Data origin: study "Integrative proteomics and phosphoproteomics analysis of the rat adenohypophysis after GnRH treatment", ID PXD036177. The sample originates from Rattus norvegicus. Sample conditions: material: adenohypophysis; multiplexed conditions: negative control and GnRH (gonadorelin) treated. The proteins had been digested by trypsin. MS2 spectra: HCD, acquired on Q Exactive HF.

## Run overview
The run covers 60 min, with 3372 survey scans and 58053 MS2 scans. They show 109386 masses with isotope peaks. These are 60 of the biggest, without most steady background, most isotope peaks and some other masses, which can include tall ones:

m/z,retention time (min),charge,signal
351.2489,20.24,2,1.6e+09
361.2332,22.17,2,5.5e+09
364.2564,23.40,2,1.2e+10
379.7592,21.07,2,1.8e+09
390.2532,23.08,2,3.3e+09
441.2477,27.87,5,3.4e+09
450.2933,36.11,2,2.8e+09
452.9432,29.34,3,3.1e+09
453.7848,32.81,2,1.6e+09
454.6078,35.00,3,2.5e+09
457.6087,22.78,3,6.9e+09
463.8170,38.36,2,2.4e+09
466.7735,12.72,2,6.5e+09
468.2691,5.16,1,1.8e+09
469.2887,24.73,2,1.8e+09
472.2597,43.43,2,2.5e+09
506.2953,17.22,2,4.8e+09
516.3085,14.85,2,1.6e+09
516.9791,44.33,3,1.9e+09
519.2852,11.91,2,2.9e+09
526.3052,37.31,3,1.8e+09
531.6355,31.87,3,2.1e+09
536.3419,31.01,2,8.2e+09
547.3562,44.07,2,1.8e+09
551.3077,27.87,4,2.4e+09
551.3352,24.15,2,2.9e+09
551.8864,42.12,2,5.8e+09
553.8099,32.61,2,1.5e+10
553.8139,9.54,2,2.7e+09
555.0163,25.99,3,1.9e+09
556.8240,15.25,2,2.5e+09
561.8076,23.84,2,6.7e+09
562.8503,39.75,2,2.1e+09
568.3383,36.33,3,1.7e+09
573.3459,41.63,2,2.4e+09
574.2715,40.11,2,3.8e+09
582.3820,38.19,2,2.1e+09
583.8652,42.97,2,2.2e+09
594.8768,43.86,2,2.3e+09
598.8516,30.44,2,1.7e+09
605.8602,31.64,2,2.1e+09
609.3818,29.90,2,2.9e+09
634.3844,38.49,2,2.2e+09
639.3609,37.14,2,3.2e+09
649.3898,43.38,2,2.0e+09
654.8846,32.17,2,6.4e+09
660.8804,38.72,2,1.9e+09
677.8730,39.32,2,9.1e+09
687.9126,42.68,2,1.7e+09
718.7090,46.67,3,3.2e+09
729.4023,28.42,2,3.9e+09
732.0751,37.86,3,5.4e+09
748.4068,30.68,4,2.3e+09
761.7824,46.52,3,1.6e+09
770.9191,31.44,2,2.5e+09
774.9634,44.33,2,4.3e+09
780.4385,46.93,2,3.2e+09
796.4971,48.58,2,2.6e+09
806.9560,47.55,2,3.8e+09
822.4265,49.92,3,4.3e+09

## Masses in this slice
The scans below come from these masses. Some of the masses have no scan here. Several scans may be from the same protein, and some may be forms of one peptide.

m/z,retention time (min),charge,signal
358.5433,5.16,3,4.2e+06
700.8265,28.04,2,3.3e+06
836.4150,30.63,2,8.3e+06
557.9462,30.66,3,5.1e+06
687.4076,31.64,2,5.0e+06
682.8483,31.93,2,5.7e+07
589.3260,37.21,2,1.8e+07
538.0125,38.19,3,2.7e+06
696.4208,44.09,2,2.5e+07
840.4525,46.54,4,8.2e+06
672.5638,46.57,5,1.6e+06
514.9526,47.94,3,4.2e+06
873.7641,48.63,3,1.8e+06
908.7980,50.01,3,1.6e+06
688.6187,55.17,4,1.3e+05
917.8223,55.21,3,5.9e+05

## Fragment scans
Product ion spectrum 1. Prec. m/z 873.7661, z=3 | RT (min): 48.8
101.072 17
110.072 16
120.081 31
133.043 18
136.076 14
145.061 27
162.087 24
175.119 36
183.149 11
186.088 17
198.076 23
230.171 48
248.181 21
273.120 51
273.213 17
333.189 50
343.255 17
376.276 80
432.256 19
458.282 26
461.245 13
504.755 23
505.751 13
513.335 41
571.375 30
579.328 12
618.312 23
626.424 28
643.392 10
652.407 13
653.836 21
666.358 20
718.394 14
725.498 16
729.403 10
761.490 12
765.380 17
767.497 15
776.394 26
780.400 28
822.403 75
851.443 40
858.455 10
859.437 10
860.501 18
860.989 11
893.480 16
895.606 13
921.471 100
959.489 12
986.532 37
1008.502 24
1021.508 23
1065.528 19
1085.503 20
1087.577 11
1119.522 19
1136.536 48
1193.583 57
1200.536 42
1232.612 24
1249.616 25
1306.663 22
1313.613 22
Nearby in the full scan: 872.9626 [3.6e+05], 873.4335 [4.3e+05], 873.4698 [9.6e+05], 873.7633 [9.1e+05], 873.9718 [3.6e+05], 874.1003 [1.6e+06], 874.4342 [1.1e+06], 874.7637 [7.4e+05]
Likeliest peptide: [+229.1629]-LC[+57.0215]DFGVSGQLIDSM[+15.9949]ANSFVGTR 98%
From: Dual specificity mitogen-activated protein kinase kinase 1 (Map2k1, Q01986) (or a close relative)
Assigned peaks: 921.471 b6; 822.403 b5; 1193.583 b9; 273.120 int. SGQ; 333.189 y3; 1136.536 y11-64; 230.171 intact tag; 1200.536 y11; 851.443 y8; 175.119 y1; 120.081 immonium F; 780.400 y7; 145.061 int. SG; 1249.616 y12-64; 1008.502 b7; 618.312 b3; 1021.508 y10-64; 1306.663 b10; 1313.613 y12; 666.358 y6; 1085.503 y10; 1065.528 b8; 432.256 y4; 133.043 immonium C(cam); 186.088 int. GQ; 101.072 immonium Q; 343.255 b1; 765.380 b4; 893.480 a6; 579.328 y5

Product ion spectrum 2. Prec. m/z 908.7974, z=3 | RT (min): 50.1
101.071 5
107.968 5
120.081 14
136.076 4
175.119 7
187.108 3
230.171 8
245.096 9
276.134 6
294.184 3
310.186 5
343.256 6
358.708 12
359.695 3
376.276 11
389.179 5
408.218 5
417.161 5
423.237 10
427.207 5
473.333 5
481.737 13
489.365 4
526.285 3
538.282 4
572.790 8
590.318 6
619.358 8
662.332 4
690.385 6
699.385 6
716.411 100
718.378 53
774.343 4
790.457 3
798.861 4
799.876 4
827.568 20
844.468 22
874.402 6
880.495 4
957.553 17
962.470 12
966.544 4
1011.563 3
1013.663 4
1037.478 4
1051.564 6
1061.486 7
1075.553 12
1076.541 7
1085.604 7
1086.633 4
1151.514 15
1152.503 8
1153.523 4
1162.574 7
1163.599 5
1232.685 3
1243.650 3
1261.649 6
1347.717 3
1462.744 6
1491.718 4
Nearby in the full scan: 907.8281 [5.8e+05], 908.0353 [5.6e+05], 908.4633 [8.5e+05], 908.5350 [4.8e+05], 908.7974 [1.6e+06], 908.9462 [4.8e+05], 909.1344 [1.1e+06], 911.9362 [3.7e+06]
Likeliest peptide: [+229.1629]-LSC[+57.0215]QPM[+15.9949]LSVDDFQLQPPVTFR via the M+1 peak 95%
From: Nucleoplasmin-3 (Npm3, D3ZYK9)
Assigned peaks: 716.411 y6; 718.378 b4; 844.468 y7; 957.553 y8; 120.081 immonium F; 1075.553 b7; 358.708 y6^2+; 962.470 b6; 423.237 y3; 245.096 int. PM[+15.9949]; 230.171 intact tag; 619.358 y5; 175.119 y1; 1162.574 b8; 1085.604 y9; 1261.649 b9; 343.256 b1; 276.134 int. FQ; 699.385 y6-17; 1462.744 y12; 590.318 b3; 690.385 a4; 101.071 immonium Q; 417.161 int. SVDD; 310.186 y5^2+; 1491.718 b11; 1232.685 y10; 187.108 int. SV; 294.184 int. PPV; 1243.650 b9-18; 1347.717 y11

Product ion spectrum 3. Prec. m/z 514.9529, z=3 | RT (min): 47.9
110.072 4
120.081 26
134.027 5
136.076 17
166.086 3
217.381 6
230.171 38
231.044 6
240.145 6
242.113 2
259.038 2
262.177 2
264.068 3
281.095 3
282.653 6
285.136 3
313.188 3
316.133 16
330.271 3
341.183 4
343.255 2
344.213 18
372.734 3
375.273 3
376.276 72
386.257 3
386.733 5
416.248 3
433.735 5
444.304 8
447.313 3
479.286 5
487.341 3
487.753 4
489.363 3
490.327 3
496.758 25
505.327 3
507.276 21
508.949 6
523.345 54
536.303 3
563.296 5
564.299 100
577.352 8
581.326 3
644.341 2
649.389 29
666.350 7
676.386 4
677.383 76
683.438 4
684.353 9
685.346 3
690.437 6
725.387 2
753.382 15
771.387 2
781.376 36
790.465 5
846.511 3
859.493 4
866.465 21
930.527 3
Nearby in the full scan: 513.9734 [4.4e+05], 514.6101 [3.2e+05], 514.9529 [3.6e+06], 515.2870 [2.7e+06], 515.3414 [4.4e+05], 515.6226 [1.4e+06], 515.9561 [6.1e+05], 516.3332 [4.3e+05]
Likeliest peptide: none found

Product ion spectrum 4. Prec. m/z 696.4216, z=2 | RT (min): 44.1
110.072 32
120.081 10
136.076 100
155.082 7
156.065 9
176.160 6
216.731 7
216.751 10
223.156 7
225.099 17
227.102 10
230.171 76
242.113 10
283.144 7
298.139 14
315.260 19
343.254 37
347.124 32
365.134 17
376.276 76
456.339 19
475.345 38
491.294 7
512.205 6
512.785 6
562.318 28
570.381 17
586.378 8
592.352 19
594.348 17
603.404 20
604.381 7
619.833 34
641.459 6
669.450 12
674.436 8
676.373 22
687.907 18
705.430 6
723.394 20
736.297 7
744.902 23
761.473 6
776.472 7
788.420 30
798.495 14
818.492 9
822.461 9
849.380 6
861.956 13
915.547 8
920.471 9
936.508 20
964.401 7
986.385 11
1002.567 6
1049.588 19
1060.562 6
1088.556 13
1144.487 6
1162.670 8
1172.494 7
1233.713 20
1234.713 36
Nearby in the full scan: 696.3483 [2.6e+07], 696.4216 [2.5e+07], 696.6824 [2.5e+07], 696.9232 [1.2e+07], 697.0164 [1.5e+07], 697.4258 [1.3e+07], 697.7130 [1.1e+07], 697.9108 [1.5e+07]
Likeliest peptide: [+229.1629]-LLNVESMK[+229.1629] 99%
From: TBC1 domain family, member 15 (Tbc1d15, F7EZ89)
Assigned peaks: 230.171 intact tag; 376.276 y1; 343.254 b1; 723.394 y4; 936.508 y6; 1049.588 y7; 315.260 a1; 456.339 b2; 687.907 prec-17^2+; 594.348 y3; 570.381 b3; 798.495 b5; 669.450 b4; 822.461 y5; 641.459 a4

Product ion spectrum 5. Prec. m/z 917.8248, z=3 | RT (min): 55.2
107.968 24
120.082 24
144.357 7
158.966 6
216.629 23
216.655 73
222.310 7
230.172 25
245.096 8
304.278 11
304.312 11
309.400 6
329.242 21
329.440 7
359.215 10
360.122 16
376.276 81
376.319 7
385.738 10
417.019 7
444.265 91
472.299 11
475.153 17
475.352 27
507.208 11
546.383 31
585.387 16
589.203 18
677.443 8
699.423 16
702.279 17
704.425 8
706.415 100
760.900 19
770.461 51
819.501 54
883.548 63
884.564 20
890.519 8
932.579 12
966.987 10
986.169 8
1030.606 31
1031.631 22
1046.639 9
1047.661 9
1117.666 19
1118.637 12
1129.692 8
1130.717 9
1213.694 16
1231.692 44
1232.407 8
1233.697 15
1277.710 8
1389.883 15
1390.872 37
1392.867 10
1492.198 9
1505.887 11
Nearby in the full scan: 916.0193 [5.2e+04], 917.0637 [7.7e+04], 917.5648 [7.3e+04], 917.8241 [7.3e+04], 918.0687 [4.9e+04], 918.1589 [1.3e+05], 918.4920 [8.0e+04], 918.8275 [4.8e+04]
Likeliest peptide: [+229.1629]-ELLNALFSNPM[+15.9949]DDNLIC[+57.0215]AVK[+229.1629] 99%
From: Polyadenylate-binding protein-interacting protein 1 (Paip1, A0A0G2JVP5)
Assigned peaks: 706.415 y4; 376.276 y1; 883.548 b6; 819.501 y5; 770.461 b5; 1231.692 b9; 546.383 y3; 1030.606 b7; 475.352 y2; 230.172 intact tag; 120.082 immonium F; 1117.666 b8; 760.900 y11^2+; 475.153 int. PM[+15.9949]DD; 702.279 int. PM[+15.9949]DDNL; 585.387 b3; 699.423 b4; 1213.694 b9-18; 360.122 int. PM[+15.9949]D; 932.579 y6; 472.299 b2; 359.215 b1; 1046.639 y7; 245.096 int. PM[+15.9949]

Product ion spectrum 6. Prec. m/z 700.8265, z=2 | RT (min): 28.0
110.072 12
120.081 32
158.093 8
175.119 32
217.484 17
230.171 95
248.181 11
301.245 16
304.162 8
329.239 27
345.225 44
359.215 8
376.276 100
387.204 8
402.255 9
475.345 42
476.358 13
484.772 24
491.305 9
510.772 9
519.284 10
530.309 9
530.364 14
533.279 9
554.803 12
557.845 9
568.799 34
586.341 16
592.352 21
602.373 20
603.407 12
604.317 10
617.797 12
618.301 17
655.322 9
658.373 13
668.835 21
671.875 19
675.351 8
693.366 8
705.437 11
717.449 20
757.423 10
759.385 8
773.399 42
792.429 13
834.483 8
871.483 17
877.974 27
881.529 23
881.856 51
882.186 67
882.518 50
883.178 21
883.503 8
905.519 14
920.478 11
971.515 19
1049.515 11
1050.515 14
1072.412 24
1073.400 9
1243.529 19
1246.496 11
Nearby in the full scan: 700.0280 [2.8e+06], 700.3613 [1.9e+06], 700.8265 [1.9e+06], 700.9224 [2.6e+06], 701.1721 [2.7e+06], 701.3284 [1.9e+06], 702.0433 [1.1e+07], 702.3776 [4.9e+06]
Likeliest peptide: [+229.1629]-VFC[+57.0215]GVC[+57.0215]C[+57.0215]NR 90%
From: Zinc finger FYVE domain-containing protein 16 (Zfyve16, D4ADF6)
Assigned peaks: 230.171 intact tag; 120.081 immonium F; 175.119 y1; 329.239 b1; 1072.412 y8; 301.245 a1; 792.429 b5; 158.093 y1-17; 693.366 b4; 675.351 b4-18
Probable co-eluting peptide: [+229.1629]-ATQQDFENAM[+15.9949]NQVK[+229.1629] (3+, m/z 700.03): 376.276 y1; 402.255 b2; 475.345 y2; 603.407 y3; 658.373 b4; 717.449 y4; 773.399 b5; 1049.515 b7

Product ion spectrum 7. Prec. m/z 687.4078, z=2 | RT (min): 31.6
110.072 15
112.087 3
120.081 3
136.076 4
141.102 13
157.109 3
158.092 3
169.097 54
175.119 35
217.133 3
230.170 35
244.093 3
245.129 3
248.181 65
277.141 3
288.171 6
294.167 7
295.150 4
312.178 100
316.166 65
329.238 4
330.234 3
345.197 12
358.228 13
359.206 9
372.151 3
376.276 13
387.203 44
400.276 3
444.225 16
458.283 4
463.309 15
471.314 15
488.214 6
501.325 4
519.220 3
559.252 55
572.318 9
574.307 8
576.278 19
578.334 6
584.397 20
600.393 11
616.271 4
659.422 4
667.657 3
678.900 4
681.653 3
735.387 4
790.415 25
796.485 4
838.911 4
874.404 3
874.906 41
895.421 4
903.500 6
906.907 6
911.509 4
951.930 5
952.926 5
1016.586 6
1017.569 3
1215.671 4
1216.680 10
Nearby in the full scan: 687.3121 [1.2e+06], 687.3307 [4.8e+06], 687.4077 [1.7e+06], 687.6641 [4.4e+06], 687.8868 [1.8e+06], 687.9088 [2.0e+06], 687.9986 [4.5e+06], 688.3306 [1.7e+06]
Likeliest peptide: [+229.1629]-QLLPDDSK[+229.1629] 99%
From: Zinc finger FYVE domain-containing protein 16 (Zfyve16, D4ADF6)
Assigned peaks: 387.203 y5-17^2+; 230.170 intact tag; 790.415 y5; 584.397 b3; 463.309 y2; 471.314 b2; 376.276 y1; 358.228 b1; 578.334 y3; 903.500 y6; 1016.586 y7; 911.509 b6; 678.900 prec-17^2+; 796.485 b5; 330.234 a1

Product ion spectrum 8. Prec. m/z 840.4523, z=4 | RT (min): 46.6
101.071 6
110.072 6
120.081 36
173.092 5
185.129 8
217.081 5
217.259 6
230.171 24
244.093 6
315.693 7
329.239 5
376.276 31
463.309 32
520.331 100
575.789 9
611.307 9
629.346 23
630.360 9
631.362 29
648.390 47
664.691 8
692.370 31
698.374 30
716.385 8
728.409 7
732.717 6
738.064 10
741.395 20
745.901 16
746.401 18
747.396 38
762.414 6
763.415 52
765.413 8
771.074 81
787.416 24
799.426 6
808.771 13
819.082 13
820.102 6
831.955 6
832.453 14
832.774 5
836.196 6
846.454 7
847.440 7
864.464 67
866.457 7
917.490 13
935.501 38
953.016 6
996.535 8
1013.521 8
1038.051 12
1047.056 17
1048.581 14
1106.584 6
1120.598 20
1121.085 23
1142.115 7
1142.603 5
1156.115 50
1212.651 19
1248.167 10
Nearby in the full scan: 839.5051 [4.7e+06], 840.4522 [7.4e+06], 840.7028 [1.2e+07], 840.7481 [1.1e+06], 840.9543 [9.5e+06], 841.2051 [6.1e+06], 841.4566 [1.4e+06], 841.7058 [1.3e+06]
Likeliest peptide: [+229.1629]-VANDSAPEHALRPGFLSTFALATDQGSK[+229.1629] 99%
From: Ragulator complex protein LAMTOR3 (Lamtor3, Q5U204)
Assigned peaks: 520.331 y3; 771.074 b20^3+; 864.464 y6; 763.415 y5; 1156.115 b20^2+; 648.390 y4; 935.501 y7; 747.396 b19^3+; 120.081 immonium F; 463.309 y2; 376.276 y1; 698.374 b18^3+; 631.362 y4-17; 787.416 b6; 230.171 intact tag; 629.346 b4; 1120.598 b19^2+; 1212.651 b21^2+; 746.401 b12^2+ iso1; 1047.056 b18^2+; 745.901 b12^2+; 1048.581 y8; 832.453 b22^3+; 808.771 b21^3+; 917.490 y7-18; 1038.051 b18-18^2+; 1248.167 b22^2+; 575.789 b9^2+; 611.307 b10^2+; 664.691 b17^3+; 185.129 int. AL; 1013.521 b8; 716.385 b5; 996.535 b17^2+; 315.693 y4-18^2+; 866.457 b7-18; 846.454 y6-18; 847.440 y6-17; 953.016 b16^2+; 110.072 immonium H; 836.196 prec-17^4+; 244.093 int. DQ; 101.071 immonium Q; 173.092 int. AT; 217.081 int. TD; 329.239 b1

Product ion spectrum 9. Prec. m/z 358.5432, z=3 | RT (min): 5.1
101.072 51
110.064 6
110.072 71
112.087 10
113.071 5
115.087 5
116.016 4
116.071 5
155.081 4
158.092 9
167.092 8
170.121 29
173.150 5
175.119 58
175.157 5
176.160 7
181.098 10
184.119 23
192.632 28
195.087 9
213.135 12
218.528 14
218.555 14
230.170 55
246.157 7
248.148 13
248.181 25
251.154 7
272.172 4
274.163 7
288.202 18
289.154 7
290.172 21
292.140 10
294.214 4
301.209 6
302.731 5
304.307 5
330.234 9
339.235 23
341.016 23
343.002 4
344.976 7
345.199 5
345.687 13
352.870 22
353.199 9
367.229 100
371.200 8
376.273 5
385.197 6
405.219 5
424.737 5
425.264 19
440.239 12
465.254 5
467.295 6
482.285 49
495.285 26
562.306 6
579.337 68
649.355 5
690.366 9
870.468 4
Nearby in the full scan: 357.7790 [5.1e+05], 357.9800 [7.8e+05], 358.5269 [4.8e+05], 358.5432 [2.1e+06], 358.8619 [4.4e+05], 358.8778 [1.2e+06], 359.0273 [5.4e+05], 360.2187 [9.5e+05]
Likeliest peptide: [+229.1629]-HQPGHLR 99%
From: Roundabout homolog 1 (Robo1, O55005)
Assigned peaks: 367.229 b1; 110.072 immonium H; 579.337 y5; 175.119 y1; 230.170 intact tag; 101.072 immonium Q; 482.285 y4; 495.285 b2; 184.119 b1^2+; 339.235 a1; 352.870 prec-17^3+; 290.172 y5^2+; 425.264 y3; 288.202 y2; 345.687 y6-17^2+; 248.148 b2^2+; 213.135 y3^2+; 292.140 int. PGH; 112.087 immonium R-17; 690.366 y6-17; 158.092 y1-17; 195.087 int. GH; 167.092 int. GH-28; 562.306 y5-17; 385.197 b5-17^2+; 467.295 a2; 465.254 y4-17; 155.081 int. PG

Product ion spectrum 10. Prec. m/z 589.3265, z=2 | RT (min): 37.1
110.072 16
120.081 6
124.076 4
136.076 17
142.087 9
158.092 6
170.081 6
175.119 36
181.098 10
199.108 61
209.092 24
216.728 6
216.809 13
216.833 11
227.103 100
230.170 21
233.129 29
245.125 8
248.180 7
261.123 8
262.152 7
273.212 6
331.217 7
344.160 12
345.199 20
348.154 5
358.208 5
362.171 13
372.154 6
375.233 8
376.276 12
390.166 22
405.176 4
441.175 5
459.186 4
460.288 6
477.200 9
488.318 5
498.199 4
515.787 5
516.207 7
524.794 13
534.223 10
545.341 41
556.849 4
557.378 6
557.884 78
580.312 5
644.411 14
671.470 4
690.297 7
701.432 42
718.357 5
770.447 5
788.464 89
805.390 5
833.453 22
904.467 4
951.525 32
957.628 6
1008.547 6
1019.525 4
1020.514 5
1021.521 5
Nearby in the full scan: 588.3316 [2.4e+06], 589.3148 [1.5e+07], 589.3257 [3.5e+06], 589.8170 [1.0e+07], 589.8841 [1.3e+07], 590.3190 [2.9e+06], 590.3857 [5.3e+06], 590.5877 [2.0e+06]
Likeliest peptide: [+229.1629]-DPFESVVR 90%
From: Putative pre-mRNA-splicing factor ATP-dependent RNA helicase DHX32 (Dhx32, A6HX39)
Assigned peaks: 175.119 y1; 833.453 y7; 230.170 intact tag; 345.199 b1; 120.081 immonium F; 158.092 y1-17; 460.288 y4; 718.357 b4; 580.312 prec-18^2+; 805.390 b5; 904.467 b6

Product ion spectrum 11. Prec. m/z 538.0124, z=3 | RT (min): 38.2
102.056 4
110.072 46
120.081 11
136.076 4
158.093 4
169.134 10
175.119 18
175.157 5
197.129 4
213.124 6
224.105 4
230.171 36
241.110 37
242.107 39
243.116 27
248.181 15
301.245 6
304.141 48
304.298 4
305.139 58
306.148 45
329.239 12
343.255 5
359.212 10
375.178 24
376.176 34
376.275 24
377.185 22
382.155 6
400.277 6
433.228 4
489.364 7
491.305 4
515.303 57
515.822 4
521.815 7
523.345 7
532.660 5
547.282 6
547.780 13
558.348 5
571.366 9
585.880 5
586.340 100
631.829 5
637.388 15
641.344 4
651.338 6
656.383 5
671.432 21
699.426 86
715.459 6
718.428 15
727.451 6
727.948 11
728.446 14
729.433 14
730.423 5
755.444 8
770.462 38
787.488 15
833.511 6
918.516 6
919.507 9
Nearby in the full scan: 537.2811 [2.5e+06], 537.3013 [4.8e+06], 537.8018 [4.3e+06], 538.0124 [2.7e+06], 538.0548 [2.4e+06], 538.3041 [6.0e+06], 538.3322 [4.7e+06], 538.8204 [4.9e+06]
Likeliest peptide: [+229.1629]-DVLLARPELK[+229.1629] 60%
From: Putative pre-mRNA-splicing factor ATP-dependent RNA helicase DHX32 (Dhx32, A6HX39), if the peptide is right
Assigned peaks: 230.171 intact tag; 376.275 y1; 489.364 y2; 715.459 y4; 102.056 immonium E

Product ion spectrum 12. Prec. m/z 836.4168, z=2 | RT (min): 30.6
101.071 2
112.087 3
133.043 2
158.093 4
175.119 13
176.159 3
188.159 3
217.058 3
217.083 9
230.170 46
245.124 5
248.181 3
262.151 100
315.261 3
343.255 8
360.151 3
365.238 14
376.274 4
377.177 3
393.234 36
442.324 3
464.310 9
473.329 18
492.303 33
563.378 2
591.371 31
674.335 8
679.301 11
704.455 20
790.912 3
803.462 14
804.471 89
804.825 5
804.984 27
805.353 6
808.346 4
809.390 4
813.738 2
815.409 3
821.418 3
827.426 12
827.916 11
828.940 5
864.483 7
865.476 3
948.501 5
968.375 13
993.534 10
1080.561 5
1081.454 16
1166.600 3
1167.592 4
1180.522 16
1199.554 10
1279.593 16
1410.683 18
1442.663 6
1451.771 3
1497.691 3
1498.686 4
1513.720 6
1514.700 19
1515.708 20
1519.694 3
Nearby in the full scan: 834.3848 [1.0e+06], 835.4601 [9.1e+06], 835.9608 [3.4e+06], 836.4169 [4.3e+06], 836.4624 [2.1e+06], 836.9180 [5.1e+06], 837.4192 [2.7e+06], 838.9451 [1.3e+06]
Likeliest peptide: [+229.1629]-YVVLC[+57.0215]ESSQDSR 99%
From: TBC1 domain family, member 15 (Tbc1d15, F7EZ89)
Assigned peaks: 262.151 y2; 230.170 intact tag; 393.234 b1; 492.303 b2; 591.371 b3; 704.455 b4; 1410.683 b10; 1279.593 y11; 1180.522 y10; 1081.454 y9; 365.238 a1; 175.119 y1; 968.375 y8; 679.301 y6; 993.534 b6; 464.310 a2; 217.083 int. ES; 864.483 b5; 245.124 y2-17; 1080.561 b7; 158.093 y1-17; 808.346 y7; 1167.592 b8; 377.177 y3; 112.087 immonium R-17; 360.151 y3-17; 563.378 a3; 133.043 immonium C(cam); 101.071 immonium Q

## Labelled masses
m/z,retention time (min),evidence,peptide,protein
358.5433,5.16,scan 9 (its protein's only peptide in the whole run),[+229.1629]-HQPGHLR,Robo1 (rests on one peptide)
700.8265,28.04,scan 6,[+229.1629]-VFC[+57.0215]GVC[+57.0215]C[+57.0215]NR,Zfyve16
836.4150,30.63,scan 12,[+229.1629]-YVVLC[+57.0215]ESSQDSR,Tbc1d15
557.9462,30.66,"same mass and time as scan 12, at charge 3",[+229.1629]-YVVLC[+57.0215]ESSQDSR,Tbc1d15
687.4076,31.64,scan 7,[+229.1629]-QLLPDDSK[+229.1629],Zfyve16
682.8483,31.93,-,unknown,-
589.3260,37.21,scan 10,[+229.1629]-DPFESVVR,Dhx32
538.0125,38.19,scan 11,[+229.1629]-DVLLARPELK[+229.1629] (uncertain),"Dhx32, if the peptide is right"
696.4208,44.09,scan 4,[+229.1629]-LLNVESMK[+229.1629],Tbc1d15
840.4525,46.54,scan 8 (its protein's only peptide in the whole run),[+229.1629]-VANDSAPEHALRPGFLSTFALATDQGSK[+229.1629],Lamtor3 (rests on one peptide)
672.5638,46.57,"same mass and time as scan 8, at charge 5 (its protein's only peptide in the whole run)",[+229.1629]-VANDSAPEHALRPGFLSTFALATDQGSK[+229.1629],Lamtor3 (rests on one peptide)
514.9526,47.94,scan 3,unknown,-
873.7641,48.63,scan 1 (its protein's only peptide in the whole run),[+229.1629]-LC[+57.0215]DFGVSGQLIDSM[+15.9949]ANSFVGTR,Map2k1 (or a close relative) (rests on one peptide)
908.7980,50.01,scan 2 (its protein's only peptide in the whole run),[+229.1629]-LSC[+57.0215]QPM[+15.9949]LSVDDFQLQPPVTFR via the M+1 peak,Npm3 (rests on one peptide)
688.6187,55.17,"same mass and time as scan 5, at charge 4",[+229.1629]-ELLNALFSNPM[+15.9949]DDNLIC[+57.0215]AVK[+229.1629],Paip1
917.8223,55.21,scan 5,[+229.1629]-ELLNALFSNPM[+15.9949]DDNLIC[+57.0215]AVK[+229.1629],Paip1

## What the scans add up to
- Scans 4 and 12: 2 peptides of TBC1 domain family, member 15 (Tbc1d15, F7EZ89). These scans cover residues 180-191 and 332-339 of its 688 residues.
- Scans 6 and 7: 2 peptides of Zinc finger FYVE domain-containing protein 16 (Zfyve16, D4ADF6). These scans cover residues 147-154 and 782-790 of its 1547 residues.